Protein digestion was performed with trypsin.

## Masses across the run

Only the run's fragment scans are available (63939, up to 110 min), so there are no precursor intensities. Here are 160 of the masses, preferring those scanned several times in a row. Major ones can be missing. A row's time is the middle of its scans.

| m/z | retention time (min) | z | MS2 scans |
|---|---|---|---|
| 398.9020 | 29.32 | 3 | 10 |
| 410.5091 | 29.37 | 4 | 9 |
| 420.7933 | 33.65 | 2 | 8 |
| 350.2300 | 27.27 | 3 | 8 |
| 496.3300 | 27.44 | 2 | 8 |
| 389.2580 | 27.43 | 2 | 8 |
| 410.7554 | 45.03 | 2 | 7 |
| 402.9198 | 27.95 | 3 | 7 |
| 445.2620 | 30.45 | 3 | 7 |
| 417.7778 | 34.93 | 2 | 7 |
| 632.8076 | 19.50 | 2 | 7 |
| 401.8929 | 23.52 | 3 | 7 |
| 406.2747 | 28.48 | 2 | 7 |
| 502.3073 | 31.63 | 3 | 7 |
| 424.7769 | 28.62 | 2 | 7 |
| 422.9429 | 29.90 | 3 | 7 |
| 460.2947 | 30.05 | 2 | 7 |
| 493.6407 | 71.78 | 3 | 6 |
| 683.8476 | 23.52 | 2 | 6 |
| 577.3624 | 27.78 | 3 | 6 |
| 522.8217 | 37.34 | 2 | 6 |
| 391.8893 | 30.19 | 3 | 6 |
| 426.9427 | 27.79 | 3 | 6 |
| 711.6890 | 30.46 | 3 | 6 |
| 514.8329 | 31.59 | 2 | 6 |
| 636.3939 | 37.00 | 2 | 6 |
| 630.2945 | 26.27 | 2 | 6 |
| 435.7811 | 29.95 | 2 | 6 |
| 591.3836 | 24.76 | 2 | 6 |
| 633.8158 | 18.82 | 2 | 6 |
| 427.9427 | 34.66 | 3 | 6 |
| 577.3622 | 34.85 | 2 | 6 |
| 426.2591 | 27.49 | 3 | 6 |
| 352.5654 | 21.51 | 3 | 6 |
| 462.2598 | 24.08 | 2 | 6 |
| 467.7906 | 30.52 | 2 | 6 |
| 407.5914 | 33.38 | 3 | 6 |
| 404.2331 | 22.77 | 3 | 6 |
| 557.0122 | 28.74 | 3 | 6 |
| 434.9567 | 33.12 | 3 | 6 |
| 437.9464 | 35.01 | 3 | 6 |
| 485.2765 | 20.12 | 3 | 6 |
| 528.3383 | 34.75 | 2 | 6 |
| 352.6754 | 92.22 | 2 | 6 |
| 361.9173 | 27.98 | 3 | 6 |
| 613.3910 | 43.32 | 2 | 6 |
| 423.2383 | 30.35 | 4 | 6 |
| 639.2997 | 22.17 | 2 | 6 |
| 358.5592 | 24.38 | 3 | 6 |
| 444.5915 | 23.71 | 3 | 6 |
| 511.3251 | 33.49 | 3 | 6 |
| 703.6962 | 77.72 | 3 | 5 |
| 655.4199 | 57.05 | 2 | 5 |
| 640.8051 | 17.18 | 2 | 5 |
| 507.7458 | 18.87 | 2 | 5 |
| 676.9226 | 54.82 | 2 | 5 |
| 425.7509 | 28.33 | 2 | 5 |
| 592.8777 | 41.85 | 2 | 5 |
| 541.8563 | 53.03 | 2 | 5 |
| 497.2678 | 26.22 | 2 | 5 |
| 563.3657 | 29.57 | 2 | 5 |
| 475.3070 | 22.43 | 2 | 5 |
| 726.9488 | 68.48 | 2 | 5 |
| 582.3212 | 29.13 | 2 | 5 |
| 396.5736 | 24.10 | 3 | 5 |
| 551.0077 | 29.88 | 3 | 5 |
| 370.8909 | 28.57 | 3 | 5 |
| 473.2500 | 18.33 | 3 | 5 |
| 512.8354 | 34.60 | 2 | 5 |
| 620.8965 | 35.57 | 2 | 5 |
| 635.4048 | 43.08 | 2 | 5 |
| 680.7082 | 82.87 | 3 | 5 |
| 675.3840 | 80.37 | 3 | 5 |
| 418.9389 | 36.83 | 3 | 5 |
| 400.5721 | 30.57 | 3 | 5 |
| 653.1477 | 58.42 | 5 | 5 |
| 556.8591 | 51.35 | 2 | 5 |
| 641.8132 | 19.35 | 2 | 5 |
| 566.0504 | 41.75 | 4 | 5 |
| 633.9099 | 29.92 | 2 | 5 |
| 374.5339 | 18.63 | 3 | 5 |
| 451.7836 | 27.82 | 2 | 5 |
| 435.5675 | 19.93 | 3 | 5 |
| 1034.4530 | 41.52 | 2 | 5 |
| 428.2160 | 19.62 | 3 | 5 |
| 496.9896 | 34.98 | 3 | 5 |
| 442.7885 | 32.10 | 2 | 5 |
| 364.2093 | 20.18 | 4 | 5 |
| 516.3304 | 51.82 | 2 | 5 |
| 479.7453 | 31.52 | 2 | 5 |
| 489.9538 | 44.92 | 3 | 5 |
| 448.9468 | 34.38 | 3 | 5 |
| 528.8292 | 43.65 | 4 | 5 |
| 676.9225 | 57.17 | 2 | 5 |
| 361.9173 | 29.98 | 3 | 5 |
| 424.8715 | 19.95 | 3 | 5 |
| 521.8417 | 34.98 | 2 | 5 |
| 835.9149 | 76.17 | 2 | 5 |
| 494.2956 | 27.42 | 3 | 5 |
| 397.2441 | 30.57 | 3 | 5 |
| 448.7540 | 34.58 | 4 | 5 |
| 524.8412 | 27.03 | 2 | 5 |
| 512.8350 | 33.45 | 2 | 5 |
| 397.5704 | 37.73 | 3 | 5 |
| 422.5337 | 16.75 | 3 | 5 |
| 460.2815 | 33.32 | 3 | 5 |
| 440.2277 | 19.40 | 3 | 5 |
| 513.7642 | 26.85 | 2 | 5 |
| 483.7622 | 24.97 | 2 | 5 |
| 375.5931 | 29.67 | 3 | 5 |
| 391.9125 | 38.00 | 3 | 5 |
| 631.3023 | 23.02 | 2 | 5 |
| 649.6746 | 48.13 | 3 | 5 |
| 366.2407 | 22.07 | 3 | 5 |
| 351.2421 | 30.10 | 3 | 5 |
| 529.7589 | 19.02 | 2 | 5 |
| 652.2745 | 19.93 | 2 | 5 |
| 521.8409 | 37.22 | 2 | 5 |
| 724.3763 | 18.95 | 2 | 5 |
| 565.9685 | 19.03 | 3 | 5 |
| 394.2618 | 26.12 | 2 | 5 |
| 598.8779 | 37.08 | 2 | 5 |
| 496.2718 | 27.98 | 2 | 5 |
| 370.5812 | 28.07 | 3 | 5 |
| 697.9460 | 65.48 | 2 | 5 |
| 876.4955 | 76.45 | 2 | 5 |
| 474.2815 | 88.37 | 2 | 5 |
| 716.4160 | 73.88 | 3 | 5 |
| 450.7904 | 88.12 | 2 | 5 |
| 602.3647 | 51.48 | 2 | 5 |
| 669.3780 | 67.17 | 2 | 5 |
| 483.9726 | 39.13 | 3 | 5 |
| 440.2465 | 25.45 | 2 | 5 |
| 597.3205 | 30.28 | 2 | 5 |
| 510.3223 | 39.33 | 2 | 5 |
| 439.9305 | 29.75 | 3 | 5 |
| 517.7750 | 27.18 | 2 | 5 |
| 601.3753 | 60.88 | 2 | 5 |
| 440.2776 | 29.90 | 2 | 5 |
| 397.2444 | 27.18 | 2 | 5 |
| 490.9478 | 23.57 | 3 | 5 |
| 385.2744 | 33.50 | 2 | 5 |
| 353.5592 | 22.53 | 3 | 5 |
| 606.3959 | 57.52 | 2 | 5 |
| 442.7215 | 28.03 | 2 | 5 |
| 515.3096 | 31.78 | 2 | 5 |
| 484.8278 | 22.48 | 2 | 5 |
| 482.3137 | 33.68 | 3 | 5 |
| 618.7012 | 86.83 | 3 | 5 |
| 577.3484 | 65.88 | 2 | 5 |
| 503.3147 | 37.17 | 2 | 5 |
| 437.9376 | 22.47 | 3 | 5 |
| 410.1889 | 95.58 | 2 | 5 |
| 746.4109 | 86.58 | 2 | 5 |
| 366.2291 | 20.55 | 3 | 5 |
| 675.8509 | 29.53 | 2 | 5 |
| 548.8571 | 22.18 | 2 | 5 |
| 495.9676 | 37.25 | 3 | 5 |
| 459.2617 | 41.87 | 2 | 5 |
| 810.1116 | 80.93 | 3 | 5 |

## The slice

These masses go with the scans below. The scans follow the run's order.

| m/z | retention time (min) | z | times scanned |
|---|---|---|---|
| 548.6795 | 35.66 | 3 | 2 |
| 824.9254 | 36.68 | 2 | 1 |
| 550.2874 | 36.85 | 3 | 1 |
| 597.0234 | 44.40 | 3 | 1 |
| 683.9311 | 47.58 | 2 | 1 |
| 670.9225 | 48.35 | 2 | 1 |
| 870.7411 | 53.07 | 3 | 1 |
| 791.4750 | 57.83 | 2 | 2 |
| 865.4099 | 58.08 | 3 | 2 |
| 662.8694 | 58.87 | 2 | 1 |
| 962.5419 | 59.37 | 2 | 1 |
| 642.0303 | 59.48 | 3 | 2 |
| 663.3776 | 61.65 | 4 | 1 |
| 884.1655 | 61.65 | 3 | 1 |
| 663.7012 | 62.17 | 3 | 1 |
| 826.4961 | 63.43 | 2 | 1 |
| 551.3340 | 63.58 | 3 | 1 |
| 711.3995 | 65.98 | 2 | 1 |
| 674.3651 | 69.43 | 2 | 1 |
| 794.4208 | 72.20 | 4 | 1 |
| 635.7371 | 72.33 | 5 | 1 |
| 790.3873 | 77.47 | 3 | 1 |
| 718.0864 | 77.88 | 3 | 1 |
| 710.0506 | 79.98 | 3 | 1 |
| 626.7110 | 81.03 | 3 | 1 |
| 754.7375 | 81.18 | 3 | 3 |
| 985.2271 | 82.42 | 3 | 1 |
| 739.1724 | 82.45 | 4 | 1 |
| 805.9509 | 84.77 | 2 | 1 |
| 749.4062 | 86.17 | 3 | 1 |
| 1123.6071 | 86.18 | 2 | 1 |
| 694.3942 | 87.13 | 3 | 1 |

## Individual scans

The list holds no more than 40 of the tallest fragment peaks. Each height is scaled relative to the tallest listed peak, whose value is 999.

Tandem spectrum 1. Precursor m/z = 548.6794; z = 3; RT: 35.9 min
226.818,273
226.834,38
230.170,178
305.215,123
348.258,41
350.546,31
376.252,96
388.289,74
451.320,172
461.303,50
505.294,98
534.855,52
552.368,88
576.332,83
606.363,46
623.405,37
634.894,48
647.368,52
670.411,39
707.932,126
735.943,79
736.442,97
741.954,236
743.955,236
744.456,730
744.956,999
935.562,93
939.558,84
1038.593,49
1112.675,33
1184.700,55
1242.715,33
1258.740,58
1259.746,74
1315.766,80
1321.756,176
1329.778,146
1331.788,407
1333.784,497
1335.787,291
Peak labels: 451.320 -> y1 +K(+304.21); 534.855 -> y4^2 +ANK(+304.21); 634.894 -> y6^2 +EA; 376.252 -> b1 +(+304.21)-A; 505.294 -> b2 +E; 576.332 -> b3 +A; 647.368 -> b4 +A; 348.258 -> a1; 305.215 -> intact tag
Call: (+304.21)-AEAANK(+304.21)K(+304.21)
Confidence: highly likely
Competing matches: none close

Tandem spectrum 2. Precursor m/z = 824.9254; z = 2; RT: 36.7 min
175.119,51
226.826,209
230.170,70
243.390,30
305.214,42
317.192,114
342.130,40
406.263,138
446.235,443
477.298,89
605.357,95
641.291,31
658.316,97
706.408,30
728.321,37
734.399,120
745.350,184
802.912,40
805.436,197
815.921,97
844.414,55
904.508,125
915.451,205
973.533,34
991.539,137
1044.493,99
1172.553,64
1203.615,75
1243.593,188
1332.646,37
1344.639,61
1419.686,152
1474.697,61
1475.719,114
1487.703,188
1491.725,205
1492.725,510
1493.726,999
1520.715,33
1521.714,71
Peak labels: 175.119 -> y1 +R; 317.192 -> y3 +AA; 446.235 -> y4 +E; 658.316 -> y6 +PD; 745.350 -> y7 +S; 844.414 -> y8 +V; 915.451 -> y9 +A; 1044.493 -> y10 +E; 1172.553 -> y11 +Q; 1243.593 -> y12 +A; 406.263 -> b1 +(+304.21)-T; 477.298 -> b2 +A; 605.357 -> b3 +Q; 734.399 -> b4 +E; 805.436 -> b5 +A; 904.508 -> b6 +V; 991.539 -> b7 +S; 1203.615 -> b9 +PD; 1332.646 -> b10 +E; 641.291 -> y6-NH3; 728.321 -> y7-NH3; 973.533 -> b7-H2O; 706.408 -> a4; 815.921 -> p-H2O^2; 342.130 -> PDE internal; 305.214 -> intact tag
Call: (+304.21)-TAQEAVSPDEAAR
Confidence: almost certain
Competing matches: none close

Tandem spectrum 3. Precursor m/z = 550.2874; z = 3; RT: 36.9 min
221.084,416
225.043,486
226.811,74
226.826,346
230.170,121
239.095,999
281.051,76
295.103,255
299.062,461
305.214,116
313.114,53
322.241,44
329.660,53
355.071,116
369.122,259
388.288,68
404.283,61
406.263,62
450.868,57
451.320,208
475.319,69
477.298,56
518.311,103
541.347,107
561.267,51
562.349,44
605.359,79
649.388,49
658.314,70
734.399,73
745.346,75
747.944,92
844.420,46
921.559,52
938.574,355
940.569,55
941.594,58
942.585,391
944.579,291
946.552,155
Same neutral mass as scan 2, at another charge and at about the same time. The peaks in common include that scan's b1, b2, b3, b4, y6, y7 and y8.
Peak labels: 561.267 -> y5; 658.314 -> y6 +P; 329.660 -> y6^2; 745.346 -> y7 +S; 844.420 -> y8 +V; 406.263 -> b1 +(+304.21)-T; 477.298 -> b2 +A; 605.359 -> b3 +Q; 734.399 -> b4 +E; 305.214 -> intact tag
Call: (+304.21)-TAQEAVSPDEAAR
Confidence: highly likely
Competing matches: none close

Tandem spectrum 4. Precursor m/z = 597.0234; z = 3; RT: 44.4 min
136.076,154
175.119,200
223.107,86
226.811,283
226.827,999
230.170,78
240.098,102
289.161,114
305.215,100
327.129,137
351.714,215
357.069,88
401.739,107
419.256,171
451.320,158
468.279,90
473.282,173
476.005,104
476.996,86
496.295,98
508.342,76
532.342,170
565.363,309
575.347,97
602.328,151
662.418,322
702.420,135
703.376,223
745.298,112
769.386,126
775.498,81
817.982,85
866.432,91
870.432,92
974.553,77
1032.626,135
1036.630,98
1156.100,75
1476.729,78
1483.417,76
Peak labels: 451.320 -> y1 +K(+304.21); 508.342 -> y2 +G; 565.363 -> y3 +G; 702.420 -> y4 +H; 351.714 -> y4^2; 575.347 -> b3 +(+304.21)-AAQ; 974.553 -> b7; 305.215 -> intact tag
Call: (+304.21)-AAQQVATLHGGK(+304.21)
Confidence: almost certain
Competing matches: none close

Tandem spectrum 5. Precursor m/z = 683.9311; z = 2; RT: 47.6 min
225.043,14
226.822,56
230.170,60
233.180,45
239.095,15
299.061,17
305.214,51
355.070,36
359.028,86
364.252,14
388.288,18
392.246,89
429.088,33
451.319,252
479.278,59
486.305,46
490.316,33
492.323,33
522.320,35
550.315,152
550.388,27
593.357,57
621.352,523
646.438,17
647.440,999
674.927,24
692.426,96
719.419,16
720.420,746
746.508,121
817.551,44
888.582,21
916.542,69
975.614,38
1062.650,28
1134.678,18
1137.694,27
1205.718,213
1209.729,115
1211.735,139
Peak labels: 451.319 -> y1 +K(+304.21); 550.388 -> y2 +V; 647.440 -> y3 +P; 746.508 -> y4 +V; 817.551 -> y5 +A; 888.582 -> y6 +A; 975.614 -> y7 +S; 392.246 -> b1 +(+304.21)-S; 479.278 -> b2 +S; 550.315 -> b3 +A; 621.352 -> b4 +A; 720.420 -> b5 +V; 916.542 -> b7 +PV; 364.252 -> a1; 522.320 -> a3; 593.357 -> a4; 692.426 -> a5; 674.927 -> p-H2O^2; 305.214 -> intact tag
Call: (+304.21)-SSAAVPVK(+304.21)
Confidence: almost certain
Competing matches: none close

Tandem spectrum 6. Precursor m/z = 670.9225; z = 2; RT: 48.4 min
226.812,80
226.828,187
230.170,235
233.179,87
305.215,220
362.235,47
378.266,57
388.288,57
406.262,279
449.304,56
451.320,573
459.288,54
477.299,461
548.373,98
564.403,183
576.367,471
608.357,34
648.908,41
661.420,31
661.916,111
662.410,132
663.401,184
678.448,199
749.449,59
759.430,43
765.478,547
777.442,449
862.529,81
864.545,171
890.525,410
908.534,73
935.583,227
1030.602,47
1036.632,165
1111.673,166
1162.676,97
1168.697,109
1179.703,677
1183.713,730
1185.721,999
Peak labels: 451.320 -> y1 +K(+304.21); 564.403 -> y2 +I; 678.448 -> y3 +N; 765.478 -> y4 +S; 864.545 -> y5 +V; 935.583 -> y6 +A; 406.262 -> b1 +(+304.21)-T; 477.299 -> b2 +A; 576.367 -> b3 +V; 663.401 -> b4 +S; 777.442 -> b5 +N; 890.525 -> b6 +I; 661.420 -> y3-NH3; 459.288 -> b2-H2O; 759.430 -> b5-H2O; 378.266 -> a1; 449.304 -> a2; 548.373 -> a3; 749.449 -> a5; 862.529 -> a6; 661.916 -> p-H2O^2; 662.410 -> p-NH3^2; 305.215 -> intact tag
Call: (+304.21)-TAVSNIK(+304.21)
Confidence: almost certain
Competing matches: none close

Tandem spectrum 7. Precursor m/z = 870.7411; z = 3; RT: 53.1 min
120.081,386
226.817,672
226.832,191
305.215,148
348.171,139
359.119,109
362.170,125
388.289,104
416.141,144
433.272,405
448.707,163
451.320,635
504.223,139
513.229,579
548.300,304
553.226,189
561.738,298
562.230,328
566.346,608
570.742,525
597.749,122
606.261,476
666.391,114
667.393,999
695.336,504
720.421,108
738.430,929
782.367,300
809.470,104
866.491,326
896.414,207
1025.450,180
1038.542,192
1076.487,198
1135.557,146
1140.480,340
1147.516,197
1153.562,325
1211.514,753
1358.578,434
Peak labels: 451.320 -> y1 +K(+304.21); 566.346 -> y2 +D; 667.393 -> y3 +T; 738.430 -> y4 +A; 809.470 -> y5 +A; 866.491 -> y6 +G; 1038.542 -> y8 +GD; 1153.562 -> y9 +D; 433.272 -> b1 +(+304.21)-Q; 548.300 -> b2 +D; 695.336 -> b3 +M(+15.99); 782.367 -> b4 +S; 896.414 -> b5 +N; 1025.450 -> b6 +E; 1140.480 -> b7 +D; 1211.514 -> b8 +A; 1358.578 -> b9 +F; 720.421 -> y4-H2O; 1135.557 -> y9-H2O; 1076.487 -> b7-CH4SO; 1147.516 -> b8-CH4SO; 359.119 -> NED internal; 362.170 -> FVD internal; 120.081 -> Imm-F; 305.215 -> intact tag
Call: (+304.21)-QDM(+15.99)SNEDAFVDGDGAATDK(+304.21)
Confidence: almost certain
Competing matches: none close

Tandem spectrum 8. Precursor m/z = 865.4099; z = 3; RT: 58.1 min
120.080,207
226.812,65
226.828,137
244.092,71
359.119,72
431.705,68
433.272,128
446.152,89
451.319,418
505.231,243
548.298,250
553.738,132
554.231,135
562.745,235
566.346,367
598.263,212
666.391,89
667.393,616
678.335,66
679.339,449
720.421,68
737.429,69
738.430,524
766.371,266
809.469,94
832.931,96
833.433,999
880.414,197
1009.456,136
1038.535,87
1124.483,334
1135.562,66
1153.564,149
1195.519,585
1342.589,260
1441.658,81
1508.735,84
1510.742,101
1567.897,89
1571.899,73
Relative to scan 7, this peptide measures about 15.99 Da lighter. Recurring here: that scan's b2, y1, y2, y3, y4, y5, y8 and y9. Shifted by that mass: that scan's b3 to 679.339, b4 to 766.371, b5 to 880.414, b6 to 1009.456, b7 to 1124.483.
Peak labels: 451.319 -> y1 +K(+304.21); 566.346 -> y2 +D; 667.393 -> y3 +T; 738.430 -> y4 +A; 809.469 -> y5 +A; 1038.535 -> y8 +GDG; 1153.564 -> y9 +D; 433.272 -> b1 +(+304.21)-Q; 548.298 -> b2 +D; 679.339 -> b3 +M; 766.371 -> b4 +S; 880.414 -> b5 +N; 1009.456 -> b6 +E; 1124.483 -> b7 +D; 1195.519 -> b8 +A; 1342.589 -> b9 +F; 1441.658 -> b10 +V; 720.421 -> y4-H2O; 1135.562 -> y9-H2O; 244.092 -> NE internal; 359.119 -> NED internal; 446.152 -> SNED internal; 120.080 -> Imm-F
Call: (+304.21)-QDMSNEDAFVDGDGAATDK(+304.21)
Confidence: almost certain
Competing matches: none close

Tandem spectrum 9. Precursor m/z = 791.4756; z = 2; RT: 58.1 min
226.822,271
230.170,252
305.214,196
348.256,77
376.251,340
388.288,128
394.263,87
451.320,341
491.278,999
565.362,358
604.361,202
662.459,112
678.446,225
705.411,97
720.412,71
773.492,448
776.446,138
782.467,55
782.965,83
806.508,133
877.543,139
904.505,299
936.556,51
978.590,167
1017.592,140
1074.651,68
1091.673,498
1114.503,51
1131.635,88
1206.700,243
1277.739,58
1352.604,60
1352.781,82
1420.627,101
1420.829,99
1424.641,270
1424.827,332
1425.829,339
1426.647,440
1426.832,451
Peak labels: 451.320 -> y1 +K(+304.21); 565.362 -> y2 +N; 678.446 -> y3 +I; 806.508 -> y4 +Q; 877.543 -> y5 +A; 978.590 -> y6 +T; 1091.673 -> y7 +L; 1206.700 -> y8 +N(+0.98); 376.251 -> b1 +(+304.21)-A; 491.278 -> b2 +N(+0.98); 604.361 -> b3 +L; 705.411 -> b4 +T; 776.446 -> b5 +A; 904.505 -> b6 +Q; 1017.592 -> b7 +I; 1131.635 -> b8 +N; 1074.651 -> y7-NH3; 348.256 -> a1; 782.467 -> p-H2O^2; 782.965 -> p-NH3^2; 305.214 -> intact tag
Call: (+304.21)-AN(+0.98)LTAQINK(+304.21)
Confidence: almost certain
Competing matches: none close

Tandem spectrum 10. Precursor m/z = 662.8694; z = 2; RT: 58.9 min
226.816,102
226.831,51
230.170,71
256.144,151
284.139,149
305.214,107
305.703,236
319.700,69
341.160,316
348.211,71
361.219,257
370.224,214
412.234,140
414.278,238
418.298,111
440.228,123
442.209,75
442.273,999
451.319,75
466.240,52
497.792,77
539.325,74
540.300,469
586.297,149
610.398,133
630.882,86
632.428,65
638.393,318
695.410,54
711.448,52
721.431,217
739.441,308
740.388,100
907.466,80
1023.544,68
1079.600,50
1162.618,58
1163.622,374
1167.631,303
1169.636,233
Peak labels: 586.297 -> y5; 442.273 -> b1 +(+304.21)-H; 539.325 -> b2 +P; 638.393 -> b3 +V; 739.441 -> b4 +T; 370.224 -> b4^2; 1079.600 -> b7 +PWG; 540.300 -> b7^2; 721.431 -> b4-H2O; 361.219 -> b4-H2O^2; 414.278 -> a1; 610.398 -> a3; 711.448 -> a4; 256.144 -> PW-CO internal; 284.139 -> PW internal; 341.160 -> PWG internal; 440.228 -> PWGV internal; 442.209 -> TPWG internal; 305.214 -> intact tag
Call: (+304.21)-HPVTPWGVQ
Confidence: almost certain
Competing matches: none close

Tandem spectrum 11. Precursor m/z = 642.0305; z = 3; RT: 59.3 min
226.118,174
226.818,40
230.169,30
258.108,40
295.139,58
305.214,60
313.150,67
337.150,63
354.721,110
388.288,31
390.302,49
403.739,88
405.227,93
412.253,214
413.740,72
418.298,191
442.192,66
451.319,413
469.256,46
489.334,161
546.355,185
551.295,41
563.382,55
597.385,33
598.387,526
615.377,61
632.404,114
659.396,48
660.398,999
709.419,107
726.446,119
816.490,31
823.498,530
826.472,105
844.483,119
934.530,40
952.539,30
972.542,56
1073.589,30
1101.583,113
Peak labels: 451.319 -> y1 +K(+304.21); 598.387 -> y2 +F; 726.446 -> y3 +Q; 823.498 -> y4 +P; 412.253 -> y4^2; 952.539 -> y5 +E; 418.298 -> b1 +(+304.21)-L; 489.334 -> b2 +A; 546.355 -> b3 +G; 660.398 -> b4 +N; 844.483 -> b6 +PS; 972.542 -> b7 +Q; 1101.583 -> b8 +E; 709.419 -> y3-NH3; 403.739 -> y4-NH3^2; 934.530 -> y5-H2O; 826.472 -> b6-H2O; 390.302 -> a1; 632.404 -> a4; 816.490 -> a6; 1073.589 -> a8; 226.118 -> PQ internal; 258.108 -> QE internal; 295.139 -> PSQ-H2O internal; 313.150 -> PSQ internal; 442.192 -> PSQE internal; 305.214 -> intact tag
Call: (+304.21)-LAGNPSQEPQFK(+304.21)
Confidence: almost certain
Competing matches: none close

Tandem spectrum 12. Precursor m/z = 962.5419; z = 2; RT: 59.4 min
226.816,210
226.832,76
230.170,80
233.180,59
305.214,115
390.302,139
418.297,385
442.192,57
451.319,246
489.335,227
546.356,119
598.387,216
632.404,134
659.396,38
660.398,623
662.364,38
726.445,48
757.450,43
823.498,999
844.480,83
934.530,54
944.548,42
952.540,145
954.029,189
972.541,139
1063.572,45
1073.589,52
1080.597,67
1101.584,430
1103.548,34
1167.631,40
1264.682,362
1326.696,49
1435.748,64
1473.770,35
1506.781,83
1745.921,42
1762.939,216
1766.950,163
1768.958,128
The same neutral mass as scan 11, in a different charge state and at about the same time. Shared peaks include that scan's b6, b7, b8, y1, y2, y3, y4 and y5.
Peak labels: 451.319 -> y1 +K(+304.21); 598.387 -> y2 +F; 726.445 -> y3 +Q; 823.498 -> y4 +P; 952.540 -> y5 +E; 1080.597 -> y6 +Q; 1167.631 -> y7 +S; 1264.682 -> y8 +P; 1435.748 -> y10 +GN; 1506.781 -> y11 +A; 418.297 -> b1 +(+304.21)-L; 489.335 -> b2 +A; 546.356 -> b3 +G; 660.398 -> b4 +N; 757.450 -> b5 +P; 844.480 -> b6 +S; 972.541 -> b7 +Q; 1101.584 -> b8 +E; 1326.696 -> b10 +PQ; 1473.770 -> b11 +F; 934.530 -> y5-H2O; 1063.572 -> y6-NH3; 390.302 -> a1; 632.404 -> a4; 944.548 -> a7; 1073.589 -> a8; 954.029 -> p-NH3^2; 442.192 -> PSQE internal; 305.214 -> intact tag
Call: (+304.21)-LAGNPSQEPQFK(+304.21)
Confidence: almost certain
Competing matches: none close

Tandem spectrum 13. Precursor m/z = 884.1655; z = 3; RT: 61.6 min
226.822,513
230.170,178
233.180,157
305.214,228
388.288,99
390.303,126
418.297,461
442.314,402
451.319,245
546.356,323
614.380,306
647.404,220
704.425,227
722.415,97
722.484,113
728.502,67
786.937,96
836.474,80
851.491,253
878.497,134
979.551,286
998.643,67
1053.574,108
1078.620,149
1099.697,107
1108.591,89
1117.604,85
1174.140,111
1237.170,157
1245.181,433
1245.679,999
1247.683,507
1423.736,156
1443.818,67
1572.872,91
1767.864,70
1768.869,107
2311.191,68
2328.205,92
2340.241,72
Peak labels: 451.319 -> y1 +K(+304.21); 442.314 -> y2^2 +K(+304.21); 998.643 -> y3 +D; 1099.697 -> y4 +T; 614.380 -> y5^2 +Q; 1443.818 -> y7 +TD; 722.415 -> y7^2; 1572.872 -> y8 +E; 786.937 -> y8^2; 836.474 -> y9^2 +V; 418.297 -> b1 +(+304.21)-L; 546.356 -> b2 +Q; 647.404 -> b3 +T; 704.425 -> b4 +G; 851.491 -> b5 +F; 979.551 -> b6 +Q; 1078.620 -> b7 +V; 1423.736 -> b10 +ETD; 1767.864 -> b13 +QTD; 1108.591 -> y14-NH3^2; 390.303 -> a1; 878.497 -> p-NH3^3; 305.214 -> intact tag; 1768.869 -> b13 isotope
Call: (+304.21)-LQTGFQVETDQTDK(+304.21)K(+304.21)
Confidence: almost certain
Competing matches: none close

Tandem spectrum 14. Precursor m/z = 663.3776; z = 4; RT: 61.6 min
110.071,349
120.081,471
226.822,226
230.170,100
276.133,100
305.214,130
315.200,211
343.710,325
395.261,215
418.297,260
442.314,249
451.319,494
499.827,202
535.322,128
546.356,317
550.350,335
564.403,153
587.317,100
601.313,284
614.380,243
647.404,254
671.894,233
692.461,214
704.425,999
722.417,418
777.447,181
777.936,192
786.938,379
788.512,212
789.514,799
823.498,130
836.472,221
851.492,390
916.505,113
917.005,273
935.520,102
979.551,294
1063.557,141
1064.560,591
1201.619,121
The same neutral mass as scan 13, in a different charge state and at about the same time. The peaks in common include scan 13's b5, b6, y1, y2^2, y5^2, y7^2, y8^2 and y9^2.
Peak labels: 451.319 -> y1 +K(+304.21); 442.314 -> y2^2 +K(+304.21); 499.827 -> y3^2 +D; 550.350 -> y4^2 +T; 614.380 -> y5^2 +Q; 671.894 -> y6^2 +D; 722.417 -> y7^2 +T; 786.938 -> y8^2 +E; 836.472 -> y9^2 +V; 418.297 -> b1 +(+304.21)-L; 546.356 -> b2 +Q; 647.404 -> b3 +T; 704.425 -> b4 +G; 851.492 -> b5 +F; 979.551 -> b6 +Q; 777.936 -> y8-H2O^2; 823.498 -> a5; 276.133 -> FQ internal; 120.081 -> Imm-F; 305.214 -> intact tag
Call: (+304.21)-LQTGFQVETDQTDK(+304.21)K(+304.21)
Confidence: almost certain
Competing matches: none close
Looks chimeric with: (+304.21)-MVLETGEHPGALK(+304.21)/3 at m/z 664.05, with 535.322 -> b2; 564.403 -> y2; 692.461 -> y4; 777.447 -> b4; 789.514 -> y5; 935.520 -> b6; 1064.560 -> b7; 1201.619 -> b8

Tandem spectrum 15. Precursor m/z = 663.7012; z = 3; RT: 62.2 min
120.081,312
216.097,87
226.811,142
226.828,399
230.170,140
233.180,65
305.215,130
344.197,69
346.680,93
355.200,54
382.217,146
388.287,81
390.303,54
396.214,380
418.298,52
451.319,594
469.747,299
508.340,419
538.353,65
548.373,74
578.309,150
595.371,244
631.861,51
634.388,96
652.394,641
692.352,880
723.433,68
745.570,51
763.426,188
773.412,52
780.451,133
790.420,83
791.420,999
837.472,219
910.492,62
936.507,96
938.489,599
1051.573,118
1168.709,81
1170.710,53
Peak labels: 451.319 -> y1 +K(+304.21); 508.340 -> y2 +G; 595.371 -> y3 +S; 652.394 -> y4 +G; 723.433 -> y5 +A; 780.451 -> y6 +G; 837.472 -> y7 +G; 578.309 -> b3 +(+304.21)-SGE; 692.352 -> b4 +N; 791.420 -> b5 +V; 938.489 -> b6 +F; 1051.573 -> b7 +L; 634.388 -> y4-H2O; 763.426 -> y6-NH3; 382.217 -> y6-NH3^2; 790.420 -> y14-H2O^2; 773.412 -> b5-H2O; 910.492 -> a6; 216.097 -> TGG internal; 120.081 -> Imm-F; 305.215 -> intact tag
Call: (+304.21)-SGENVFLTGGAGSGK(+304.21)
Confidence: almost certain
Competing matches: none close

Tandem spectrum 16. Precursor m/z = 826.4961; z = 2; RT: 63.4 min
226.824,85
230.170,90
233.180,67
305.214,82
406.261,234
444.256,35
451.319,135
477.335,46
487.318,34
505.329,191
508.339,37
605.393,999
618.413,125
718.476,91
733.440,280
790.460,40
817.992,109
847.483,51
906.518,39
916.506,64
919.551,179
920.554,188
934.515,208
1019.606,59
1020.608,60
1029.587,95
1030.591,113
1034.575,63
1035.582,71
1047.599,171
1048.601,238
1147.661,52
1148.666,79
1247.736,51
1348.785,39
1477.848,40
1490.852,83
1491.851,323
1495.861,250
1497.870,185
Peak labels: 451.319 -> y1 +K(+304.21); 508.339 -> y2 +G; 605.393 -> y3 +P; 718.476 -> y4 +L; 919.551 -> y7 +GGS; 1034.575 -> y8 +D; 1147.661 -> y9 +L; 406.261 -> b1 +(+304.21)-T; 505.329 -> b2 +V; 618.413 -> b3 +L; 733.440 -> b4 +D; 790.460 -> b5 +G; 847.483 -> b6 +G; 934.515 -> b7 +S; 1047.599 -> b8 +L; 487.318 -> b2-H2O; 916.506 -> b7-H2O; 1029.587 -> b8-H2O; 477.335 -> a2; 906.518 -> a7; 1019.606 -> a8; 305.214 -> intact tag; 920.554 -> y7 isotope; 1020.608 -> a8 isotope; 1030.591 -> b8-H2O isotope; 1035.582 -> y8 isotope
Call: (+304.21)-TVLDGGSLPGK(+304.21)
Confidence: almost certain
Competing matches: none close

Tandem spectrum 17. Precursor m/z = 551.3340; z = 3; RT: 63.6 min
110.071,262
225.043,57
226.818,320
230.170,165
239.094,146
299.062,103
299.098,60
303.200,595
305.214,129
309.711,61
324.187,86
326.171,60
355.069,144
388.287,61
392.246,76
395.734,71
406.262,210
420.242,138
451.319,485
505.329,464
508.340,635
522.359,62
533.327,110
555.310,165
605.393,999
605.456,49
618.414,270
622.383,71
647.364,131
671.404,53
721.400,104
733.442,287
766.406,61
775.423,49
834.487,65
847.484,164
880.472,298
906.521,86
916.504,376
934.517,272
The same neutral mass as scan 16, in a different charge state and at about the same time. Recurring here: that scan's b2, b3, b4, b6, b7, y1, y2 and y3.
Peak labels: 451.319 -> y1 +K(+304.21); 508.340 -> y2 +G; 605.393 -> y3 +P; 303.200 -> y3^2; 406.262 -> b1 +(+304.21)-T; 505.329 -> b2 +V; 618.414 -> b3 +L; 733.442 -> b4 +D; 847.484 -> b6 +GG; 934.517 -> b7 +S; 916.504 -> b7-H2O; 906.521 -> a7; 305.214 -> intact tag
Call: (+304.21)-TVLDGGSLPGK(+304.21)
Confidence: almost certain
Competing matches: none close

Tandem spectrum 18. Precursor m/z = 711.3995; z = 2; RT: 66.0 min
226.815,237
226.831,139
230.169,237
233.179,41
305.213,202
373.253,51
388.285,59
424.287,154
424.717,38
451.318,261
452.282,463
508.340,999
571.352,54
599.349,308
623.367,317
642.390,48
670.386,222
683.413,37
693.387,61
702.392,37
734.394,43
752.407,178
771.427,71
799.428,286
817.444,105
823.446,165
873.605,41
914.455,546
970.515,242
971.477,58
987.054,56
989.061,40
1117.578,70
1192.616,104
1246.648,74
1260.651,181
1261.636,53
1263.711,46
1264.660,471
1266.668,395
Peak labels: 451.318 -> y1 +K(+304.21); 508.340 -> y2 +G; 623.367 -> y3 +N(+0.98); 752.407 -> y4 +E; 823.446 -> y5 +A; 970.515 -> y6 +F; 452.282 -> b1 +(+304.21)-F; 599.349 -> b2 +F; 670.386 -> b3 +A; 799.428 -> b4 +E; 914.455 -> b5 +N(+0.98); 971.477 -> b6 +G; 734.394 -> y4-H2O; 424.287 -> a1; 571.352 -> a2; 642.390 -> a3; 702.392 -> p-H2O^2; 305.213 -> intact tag
Call: (+304.21)-FFAEN(+0.98)GK(+304.21)
Confidence: almost certain
Competing matches: none close

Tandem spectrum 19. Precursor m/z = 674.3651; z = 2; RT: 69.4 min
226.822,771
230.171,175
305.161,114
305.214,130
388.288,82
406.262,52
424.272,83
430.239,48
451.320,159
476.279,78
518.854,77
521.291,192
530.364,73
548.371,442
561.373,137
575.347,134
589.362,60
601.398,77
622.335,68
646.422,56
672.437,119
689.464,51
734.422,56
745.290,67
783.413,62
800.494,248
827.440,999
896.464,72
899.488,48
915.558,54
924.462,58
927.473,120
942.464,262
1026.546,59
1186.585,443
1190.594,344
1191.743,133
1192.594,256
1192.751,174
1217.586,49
Peak labels: 827.440 -> y7; 942.464 -> y8 +N(+0.98); 406.262 -> b1 +(+304.21)-T; 521.291 -> b2 +N(+0.98); 622.335 -> b3 +T; 927.473 -> b6 +FSA; 1026.546 -> b7 +V; 305.161 -> y2-NH3; 924.462 -> y8-H2O; 305.214 -> intact tag
Call: (+304.21)-TN(+0.98)TFSAVFR
Confidence: almost certain
Competing matches: none close

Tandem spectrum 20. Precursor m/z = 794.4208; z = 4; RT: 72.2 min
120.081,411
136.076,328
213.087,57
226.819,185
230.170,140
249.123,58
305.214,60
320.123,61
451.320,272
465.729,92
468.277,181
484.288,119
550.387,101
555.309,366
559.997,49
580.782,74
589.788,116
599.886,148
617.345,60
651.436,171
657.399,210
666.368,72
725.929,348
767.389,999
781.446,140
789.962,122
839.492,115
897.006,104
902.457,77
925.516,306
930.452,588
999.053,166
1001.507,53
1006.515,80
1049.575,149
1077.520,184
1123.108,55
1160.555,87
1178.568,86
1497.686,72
Peak labels: 451.320 -> y1 +K(+304.21); 550.387 -> y2 +V; 651.436 -> y3 +T; 599.886 -> y5^2 +K(+304.21)D; 657.399 -> y6^2 +D; 725.929 -> y7^2 +H; 484.288 -> y7^3; 789.962 -> y8^2 +Q; 839.492 -> y9^2 +V; 559.997 -> y9^3; 897.006 -> y10^2 +D; 925.516 -> y11^2 +G; 617.345 -> y11^3; 999.053 -> y12^2 +F; 666.368 -> y12^3; 1049.575 -> y13^2 +T; 1123.108 -> y14^2 +F; 468.277 -> b1 +(+304.21)-Y; 555.309 -> b2 +S; 767.389 -> b4 +PD; 930.452 -> b5 +Y; 1077.520 -> b6 +F; 1178.568 -> b7 +T; 1497.686 -> b10 +FGD; 781.446 -> y8-NH3^2; 1160.555 -> b7-H2O; 902.457 -> a5; 213.087 -> PD internal; 249.123 -> FT internal; 320.123 -> FGD internal; 120.081 -> Imm-F; 136.076 -> Imm-Y; 305.214 -> intact tag
Call: (+304.21)-YSPDYFTFGDVQHDK(+304.21)DTVK(+304.21)
Confidence: almost certain
Competing matches: none close

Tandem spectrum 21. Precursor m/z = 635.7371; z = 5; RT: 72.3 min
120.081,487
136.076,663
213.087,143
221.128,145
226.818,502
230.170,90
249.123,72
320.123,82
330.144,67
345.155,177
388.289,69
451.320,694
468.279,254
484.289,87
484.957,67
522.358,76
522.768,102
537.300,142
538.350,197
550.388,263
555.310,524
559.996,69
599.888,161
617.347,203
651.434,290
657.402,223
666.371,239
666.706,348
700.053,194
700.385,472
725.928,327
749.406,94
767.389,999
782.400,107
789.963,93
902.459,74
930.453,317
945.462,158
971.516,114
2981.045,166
The same neutral mass as scan 20, at another charge and at about the same time. Recurring here: that scan's y5^2, y6^2, y7^2, y7^3, y8^2, y9^3, y11^3 and y12^3.
Peak labels: 451.320 -> y1 +K(+304.21); 550.388 -> y2 +V; 651.434 -> y3 +T; 599.888 -> y5^2 +K(+304.21)D; 657.402 -> y6^2 +D; 725.928 -> y7^2 +H; 484.289 -> y7^3; 789.963 -> y8^2 +Q; 559.996 -> y9^3 +V; 617.347 -> y11^3 +GD; 666.371 -> y12^3 +F; 700.053 -> y13^3 +T; 468.279 -> b1 +(+304.21)-Y; 555.310 -> b2 +S; 767.389 -> b4 +PD; 930.453 -> b5 +Y; 537.300 -> b2-H2O; 902.459 -> a5; 213.087 -> PD internal; 221.128 -> FT-CO internal; 249.123 -> FT internal; 320.123 -> FGD internal; 120.081 -> Imm-F; 136.076 -> Imm-Y; 666.706 -> y12^3 isotope; 700.385 -> y13^3 isotope
Call: (+304.21)-YSPDYFTFGDVQHDK(+304.21)DTVK(+304.21)
Confidence: almost certain
Competing matches: none close

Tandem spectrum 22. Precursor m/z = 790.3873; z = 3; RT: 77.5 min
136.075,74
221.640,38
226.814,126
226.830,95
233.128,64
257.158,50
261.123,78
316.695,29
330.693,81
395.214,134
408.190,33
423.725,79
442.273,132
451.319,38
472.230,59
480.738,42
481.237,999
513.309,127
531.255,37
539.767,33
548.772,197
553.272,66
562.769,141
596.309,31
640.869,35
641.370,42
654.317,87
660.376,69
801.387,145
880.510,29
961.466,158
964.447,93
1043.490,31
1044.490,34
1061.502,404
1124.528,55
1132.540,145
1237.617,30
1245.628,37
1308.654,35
Peak labels: 553.272 -> y5; 654.317 -> y6 +T; 801.387 -> y7 +F; 964.447 -> y8 +Y; 1061.502 -> y9 +P; 531.255 -> y9^2; 1132.540 -> y10 +A; 1245.628 -> y11 +L; 442.273 -> b1 +(+304.21)-H; 221.640 -> b1^2; 513.309 -> b2 +A; 257.158 -> b2^2; 660.376 -> b3 +F; 330.693 -> b3^2; 395.214 -> b4^2 +E; 423.725 -> b5^2 +G; 961.466 -> b6 +D; 481.237 -> b6^2; 1124.528 -> b7 +Y; 562.769 -> b7^2; 1237.617 -> b8 +L; 1308.654 -> b9 +A; 408.190 -> y3-NH3; 1043.490 -> y9-H2O; 472.230 -> b6-H2O^2; 233.128 -> PY-CO internal; 261.123 -> PY internal; 136.075 -> Imm-Y; 1044.490 -> y9-H2O isotope
Call: (+304.21)-HAFEGDYLAPYFTAGYSR
Confidence: almost certain
Competing matches: none close

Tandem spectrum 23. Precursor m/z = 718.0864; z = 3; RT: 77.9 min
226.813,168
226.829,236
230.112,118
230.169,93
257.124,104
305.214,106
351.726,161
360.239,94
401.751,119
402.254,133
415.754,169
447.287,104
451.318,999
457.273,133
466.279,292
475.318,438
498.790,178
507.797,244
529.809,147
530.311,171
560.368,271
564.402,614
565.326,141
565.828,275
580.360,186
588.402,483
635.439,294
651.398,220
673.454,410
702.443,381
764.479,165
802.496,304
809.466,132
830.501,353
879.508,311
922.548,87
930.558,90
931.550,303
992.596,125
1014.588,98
Peak labels: 451.318 -> y1 +K(+304.21); 564.402 -> y2 +L; 635.439 -> y3 +A; 764.479 -> y4 +E; 879.508 -> y5 +D; 992.596 -> y6 +L; 475.318 -> b2 +(+304.21)-GI; 588.402 -> b3 +L; 702.443 -> b4 +N; 830.501 -> b5 +Q; 931.550 -> b6 +T; 1014.588 -> b7-H2O; 230.112 -> QT internal; 305.214 -> intact tag
Call: (+304.21)-GILNQTTQLDEALK(+304.21)
Confidence: almost certain
Competing matches: none close

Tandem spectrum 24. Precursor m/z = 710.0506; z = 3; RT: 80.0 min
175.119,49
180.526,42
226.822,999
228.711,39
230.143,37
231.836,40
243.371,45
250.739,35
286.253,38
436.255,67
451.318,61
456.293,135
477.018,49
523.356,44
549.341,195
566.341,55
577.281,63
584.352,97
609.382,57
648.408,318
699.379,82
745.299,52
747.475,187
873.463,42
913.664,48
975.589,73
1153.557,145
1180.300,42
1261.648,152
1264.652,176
Peak labels: 175.119 -> y1 +R; 456.293 -> y4 +PAL; 584.352 -> y5 +Q; 699.379 -> y6 +D; 1153.557 -> y10; 577.281 -> y10^2; 436.255 -> b1 +(+304.21)-M; 549.341 -> b2 +L; 648.408 -> b3 +V; 747.475 -> b4 +V; 975.589 -> b6 +ID
Call: (+304.21)-MLVVIDPNQDDQPALR
Confidence: almost certain
Competing matches: none close

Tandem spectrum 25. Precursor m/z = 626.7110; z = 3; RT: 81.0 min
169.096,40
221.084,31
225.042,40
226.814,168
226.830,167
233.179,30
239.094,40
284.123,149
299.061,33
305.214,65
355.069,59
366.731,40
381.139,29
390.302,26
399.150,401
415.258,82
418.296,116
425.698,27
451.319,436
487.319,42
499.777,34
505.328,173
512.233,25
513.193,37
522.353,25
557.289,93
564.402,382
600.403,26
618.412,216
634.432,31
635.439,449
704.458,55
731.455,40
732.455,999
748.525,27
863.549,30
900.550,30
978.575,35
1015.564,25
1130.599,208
Peak labels: 451.319 -> y1 +K(+304.21); 564.402 -> y2 +L; 635.439 -> y3 +A; 748.525 -> y4 +I; 863.549 -> y5 +D; 978.575 -> y6 +D; 418.296 -> b1 +(+304.21)-L; 505.328 -> b2 +S; 618.412 -> b3 +I; 732.455 -> b4 +N; 900.550 -> b6 +PA; 1015.564 -> b7 +D; 1130.599 -> b8 +D; 487.319 -> b2-H2O; 600.403 -> b3-H2O; 390.302 -> a1; 704.458 -> a4; 169.096 -> PA internal; 284.123 -> PAD internal; 399.150 -> PADD internal; 512.233 -> PADDI internal; 305.214 -> intact tag
Call: (+304.21)-LSINPADDIALK(+304.21)
Confidence: almost certain
Competing matches: none close

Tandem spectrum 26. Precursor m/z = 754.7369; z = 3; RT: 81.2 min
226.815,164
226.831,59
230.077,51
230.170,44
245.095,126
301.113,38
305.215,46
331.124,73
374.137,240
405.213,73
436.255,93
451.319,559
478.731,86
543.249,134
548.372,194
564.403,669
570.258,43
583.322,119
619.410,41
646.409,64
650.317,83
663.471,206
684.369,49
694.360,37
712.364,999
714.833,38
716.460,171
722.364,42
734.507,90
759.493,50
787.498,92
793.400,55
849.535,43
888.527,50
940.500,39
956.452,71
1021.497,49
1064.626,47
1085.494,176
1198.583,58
Peak labels: 451.319 -> y1 +K(+304.21); 564.403 -> y2 +I; 663.471 -> y3 +V; 734.507 -> y4 +A; 849.535 -> y5 +D; 1064.626 -> y7 +TN; 436.255 -> b1 +(+304.21)-M; 583.322 -> b2 +F; 712.364 -> b3 +E; 956.452 -> b5 +PM(+15.99); 1085.494 -> b6 +E; 1198.583 -> b7 +L; 694.360 -> b3-H2O; 1021.497 -> b6-CH4SO; 684.369 -> a3; 230.077 -> ND internal; 245.095 -> PM(+15.99) internal; 301.113 -> NDA internal; 331.124 -> TND internal; 374.137 -> EPM(+15.99) internal; 305.215 -> intact tag
Call: (+304.21)-MFEPM(+15.99)ELTNDAVIK(+304.21)
Confidence: almost certain
Competing matches: none close

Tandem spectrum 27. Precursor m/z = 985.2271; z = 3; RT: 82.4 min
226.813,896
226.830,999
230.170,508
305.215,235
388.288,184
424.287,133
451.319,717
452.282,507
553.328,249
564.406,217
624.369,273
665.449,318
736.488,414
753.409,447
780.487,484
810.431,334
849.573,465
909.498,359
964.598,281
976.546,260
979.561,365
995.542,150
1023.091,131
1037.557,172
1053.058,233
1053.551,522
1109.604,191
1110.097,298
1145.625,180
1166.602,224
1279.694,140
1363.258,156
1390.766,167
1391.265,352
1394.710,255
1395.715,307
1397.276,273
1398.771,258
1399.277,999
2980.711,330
Peak labels: 451.319 -> y1 +K(+304.21); 564.406 -> y2 +L; 665.449 -> y3 +T; 736.488 -> y4 +A; 849.573 -> y5 +I; 964.598 -> y6 +D; 780.487 -> y8^2 +YK(+304.21); 1023.091 -> y12^2; 452.282 -> b1 +(+304.21)-F; 553.328 -> b2 +T; 624.369 -> b3 +A; 753.409 -> b4 +E; 810.431 -> b5 +G; 909.498 -> b6 +V; 1037.557 -> b7 +Q; 1166.602 -> b8 +E; 1279.694 -> b9 +I; 1394.710 -> b10 +D; 995.542 -> b12^2 +YK(+304.21); 1053.058 -> b13^2 +D; 1109.604 -> b14^2 +I; 424.287 -> a1; 305.215 -> intact tag; 1053.551 -> b13^2 isotope; 1110.097 -> b14^2 isotope; 1395.715 -> b10 isotope
Call: (+304.21)-FTAEGVQEIDYK(+304.21)DIATLK(+304.21)
Confidence: almost certain
Competing matches: none close

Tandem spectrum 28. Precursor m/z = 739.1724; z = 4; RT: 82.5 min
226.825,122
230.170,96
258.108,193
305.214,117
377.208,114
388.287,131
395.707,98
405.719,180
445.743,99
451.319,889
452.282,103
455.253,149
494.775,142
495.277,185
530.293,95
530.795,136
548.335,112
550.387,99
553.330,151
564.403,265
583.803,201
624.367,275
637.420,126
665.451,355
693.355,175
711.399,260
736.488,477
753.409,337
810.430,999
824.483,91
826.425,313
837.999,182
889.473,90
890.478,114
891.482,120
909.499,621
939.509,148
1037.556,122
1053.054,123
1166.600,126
Same neutral mass as scan 27, at another charge and at about the same time. The peaks in common include scan 27's b6, b7, b8, b13^2, y1, y2, y3 and y4.
Peak labels: 451.319 -> y1 +K(+304.21); 564.403 -> y2 +L; 665.451 -> y3 +T; 736.488 -> y4 +A; 837.999 -> y9^2; 452.282 -> b1 +(+304.21)-F; 553.330 -> b2 +T; 624.367 -> b3 +A; 753.409 -> b4 +E; 810.430 -> b5 +G; 909.499 -> b6 +V; 1037.556 -> b7 +Q; 1166.600 -> b8 +E; 1053.054 -> b13^2; 891.482 -> b6-H2O; 258.108 -> QE internal; 548.335 -> K(+304.21)D internal; 711.399 -> DYK(+304.21) internal; 824.483 -> IDYK(+304.21) internal; 826.425 -> DYK(+304.21)D internal; 305.214 -> intact tag
Call: (+304.21)-FTAEGVQEIDYK(+304.21)DIATLK(+304.21)
Confidence: almost certain
Competing matches: none close

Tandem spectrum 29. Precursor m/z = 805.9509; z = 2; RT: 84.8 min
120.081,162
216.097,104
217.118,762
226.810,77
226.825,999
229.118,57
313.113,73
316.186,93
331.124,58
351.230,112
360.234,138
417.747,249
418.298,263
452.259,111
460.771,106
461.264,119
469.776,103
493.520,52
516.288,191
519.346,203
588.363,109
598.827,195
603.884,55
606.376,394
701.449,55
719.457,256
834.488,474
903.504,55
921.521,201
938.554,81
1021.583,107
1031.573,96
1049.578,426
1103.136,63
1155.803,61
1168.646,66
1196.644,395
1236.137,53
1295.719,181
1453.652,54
Peak labels: 217.118 -> y2 +PT; 316.186 -> y3 +V; 418.298 -> b1 +(+304.21)-I; 519.346 -> b2 +T; 606.376 -> b3 +S; 719.457 -> b4 +L; 834.488 -> b5 +D; 921.521 -> b6 +S; 1049.578 -> b7 +Q; 1196.644 -> b8 +F; 1295.719 -> b9 +V; 588.363 -> b3-H2O; 701.449 -> b4-H2O; 903.504 -> b6-H2O; 1031.573 -> b7-H2O; 1021.583 -> a7; 1168.646 -> a8; 216.097 -> SQ internal; 229.118 -> LD internal; 313.113 -> DSQ-H2O internal; 331.124 -> DSQ internal; 120.081 -> Imm-F
Call: (+304.21)-ITSLDSQFVVPT
Confidence: almost certain
Competing matches: none close

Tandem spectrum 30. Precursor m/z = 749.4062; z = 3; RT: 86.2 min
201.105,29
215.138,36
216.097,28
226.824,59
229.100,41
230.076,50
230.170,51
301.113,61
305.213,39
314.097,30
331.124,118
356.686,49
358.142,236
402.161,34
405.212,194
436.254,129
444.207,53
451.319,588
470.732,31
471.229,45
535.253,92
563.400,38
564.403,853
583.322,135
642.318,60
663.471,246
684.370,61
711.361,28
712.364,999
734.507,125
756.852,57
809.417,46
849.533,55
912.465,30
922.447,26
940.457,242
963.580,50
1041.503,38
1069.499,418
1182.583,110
Compared with scan 26, the neutral mass is about 15.99 Da lighter. Shared peaks include that scan's b1, b2, b3, y1, y2, y3, y4 and y5. Moved by the same mass: scan 26's b5 to 940.457, b6 to 1069.499, b7 to 1182.583.
Peak labels: 451.319 -> y1 +K(+304.21); 564.403 -> y2 +I; 663.471 -> y3 +V; 734.507 -> y4 +A; 849.533 -> y5 +D; 963.580 -> y6 +N; 436.254 -> b1 +(+304.21)-M; 583.322 -> b2 +F; 712.364 -> b3 +E; 809.417 -> b4 +P; 940.457 -> b5 +M; 1069.499 -> b6 +E; 1182.583 -> b7 +L; 922.447 -> b5-H2O; 684.370 -> a3; 912.465 -> a5; 1041.503 -> a6; 201.105 -> PM-CO internal; 215.138 -> LT internal; 216.097 -> TN internal; 229.100 -> PM internal; 230.076 -> ND internal; 301.113 -> NDA internal; 331.124 -> TND internal; 358.142 -> EPM internal; 402.161 -> TNDA internal; 444.207 -> LTND internal; 471.229 -> PMEL internal; 305.213 -> intact tag
Call: (+304.21)-MFEPMELTNDAVIK(+304.21)
Confidence: almost certain
Competing matches: none close

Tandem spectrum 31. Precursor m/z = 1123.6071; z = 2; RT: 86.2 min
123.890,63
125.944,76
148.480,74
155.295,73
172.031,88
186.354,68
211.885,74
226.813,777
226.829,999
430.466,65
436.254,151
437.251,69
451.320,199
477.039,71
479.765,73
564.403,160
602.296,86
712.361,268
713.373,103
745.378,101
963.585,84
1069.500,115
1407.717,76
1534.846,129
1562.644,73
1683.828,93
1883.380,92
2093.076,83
The same neutral mass as scan 30, at another charge and at about the same time. Shared peaks include scan 30's b1, b3, b6, y1, y2 and y6.
Peak labels: 451.320 -> y1 +K(+304.21); 564.403 -> y2 +I; 963.585 -> y6; 1534.846 -> y11; 436.254 -> b1 +(+304.21)-M; 712.361 -> b3 +FE; 1069.500 -> b6 +PME
Call: (+304.21)-MFEPMELTNDAVIK(+304.21)
Confidence: highly likely
Competing matches: none close

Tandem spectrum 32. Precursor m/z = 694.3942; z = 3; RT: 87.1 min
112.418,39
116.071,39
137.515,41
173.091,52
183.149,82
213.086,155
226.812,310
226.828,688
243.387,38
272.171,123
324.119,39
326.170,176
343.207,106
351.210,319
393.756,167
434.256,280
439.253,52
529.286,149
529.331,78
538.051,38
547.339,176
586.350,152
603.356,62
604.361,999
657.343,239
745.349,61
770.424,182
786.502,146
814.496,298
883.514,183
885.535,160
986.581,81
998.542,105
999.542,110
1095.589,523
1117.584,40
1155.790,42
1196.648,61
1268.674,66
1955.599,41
Peak labels: 272.171 -> y2 +PR; 343.207 -> y3 +A; 529.286 -> y4 +W; 657.343 -> y5 +Q; 770.424 -> y6 +I; 883.514 -> y7 +L; 998.542 -> y8 +D; 1095.589 -> y9 +P; 1196.648 -> y10 +T; 434.256 -> b1 +(+304.21)-E; 547.339 -> b2 +I; 604.361 -> b3 +G; 814.496 -> b5 +PI; 885.535 -> b6 +A; 986.581 -> b7 +T; 529.331 -> b2-H2O; 586.350 -> b3-H2O; 786.502 -> a5; 173.091 -> AT internal; 213.086 -> PD internal; 326.170 -> PDL internal; 439.253 -> PDLI internal; 999.542 -> y8 isotope
Call: (+304.21)-EIGPIATPDLIQWAPR
Confidence: almost certain
Competing matches: none close

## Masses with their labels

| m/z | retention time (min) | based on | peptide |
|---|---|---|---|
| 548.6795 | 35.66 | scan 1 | (+304.21)-AEAANK(+304.21)K(+304.21) |
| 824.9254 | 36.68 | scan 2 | (+304.21)-TAQEAVSPDEAAR |
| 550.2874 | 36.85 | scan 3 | (+304.21)-TAQEAVSPDEAAR |
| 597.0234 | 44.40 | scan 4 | (+304.21)-AAQQVATLHGGK(+304.21) |
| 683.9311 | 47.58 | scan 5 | (+304.21)-SSAAVPVK(+304.21) |
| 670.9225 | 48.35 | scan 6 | (+304.21)-TAVSNIK(+304.21) |
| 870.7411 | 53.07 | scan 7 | (+304.21)-QDM(+15.99)SNEDAFVDGDGAATDK(+304.21) |
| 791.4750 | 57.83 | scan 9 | (+304.21)-AN(+0.98)LTAQINK(+304.21) |
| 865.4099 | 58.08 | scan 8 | (+304.21)-QDMSNEDAFVDGDGAATDK(+304.21) |
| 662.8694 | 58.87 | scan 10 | (+304.21)-HPVTPWGVQ |
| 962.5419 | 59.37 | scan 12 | (+304.21)-LAGNPSQEPQFK(+304.21) |
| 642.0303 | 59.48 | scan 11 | (+304.21)-LAGNPSQEPQFK(+304.21) |
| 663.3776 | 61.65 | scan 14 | (+304.21)-LQTGFQVETDQTDK(+304.21)K(+304.21) |
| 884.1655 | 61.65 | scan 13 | (+304.21)-LQTGFQVETDQTDK(+304.21)K(+304.21) |
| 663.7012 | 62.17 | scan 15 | (+304.21)-SGENVFLTGGAGSGK(+304.21) |
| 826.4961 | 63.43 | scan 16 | (+304.21)-TVLDGGSLPGK(+304.21) |
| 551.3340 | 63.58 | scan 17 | (+304.21)-TVLDGGSLPGK(+304.21) |
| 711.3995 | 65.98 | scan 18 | (+304.21)-FFAEN(+0.98)GK(+304.21) |
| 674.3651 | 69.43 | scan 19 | (+304.21)-TN(+0.98)TFSAVFR |
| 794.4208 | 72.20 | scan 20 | (+304.21)-YSPDYFTFGDVQHDK(+304.21)DTVK(+304.21) |
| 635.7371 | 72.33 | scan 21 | (+304.21)-YSPDYFTFGDVQHDK(+304.21)DTVK(+304.21) |
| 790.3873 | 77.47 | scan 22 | (+304.21)-HAFEGDYLAPYFTAGYSR |
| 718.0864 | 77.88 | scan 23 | (+304.21)-GILNQTTQLDEALK(+304.21) |
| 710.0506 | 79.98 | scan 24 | (+304.21)-MLVVIDPNQDDQPALR |
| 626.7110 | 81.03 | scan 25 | (+304.21)-LSINPADDIALK(+304.21) |
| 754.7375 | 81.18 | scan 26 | (+304.21)-MFEPM(+15.99)ELTNDAVIK(+304.21) |
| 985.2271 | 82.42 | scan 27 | (+304.21)-FTAEGVQEIDYK(+304.21)DIATLK(+304.21) |
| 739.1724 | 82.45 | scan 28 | (+304.21)-FTAEGVQEIDYK(+304.21)DIATLK(+304.21) |
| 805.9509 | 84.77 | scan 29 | (+304.21)-ITSLDSQFVVPT |
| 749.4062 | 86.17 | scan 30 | (+304.21)-MFEPMELTNDAVIK(+304.21) |
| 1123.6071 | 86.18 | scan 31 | (+304.21)-MFEPMELTNDAVIK(+304.21) |
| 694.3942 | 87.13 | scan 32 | (+304.21)-EIGPIATPDLIQWAPR |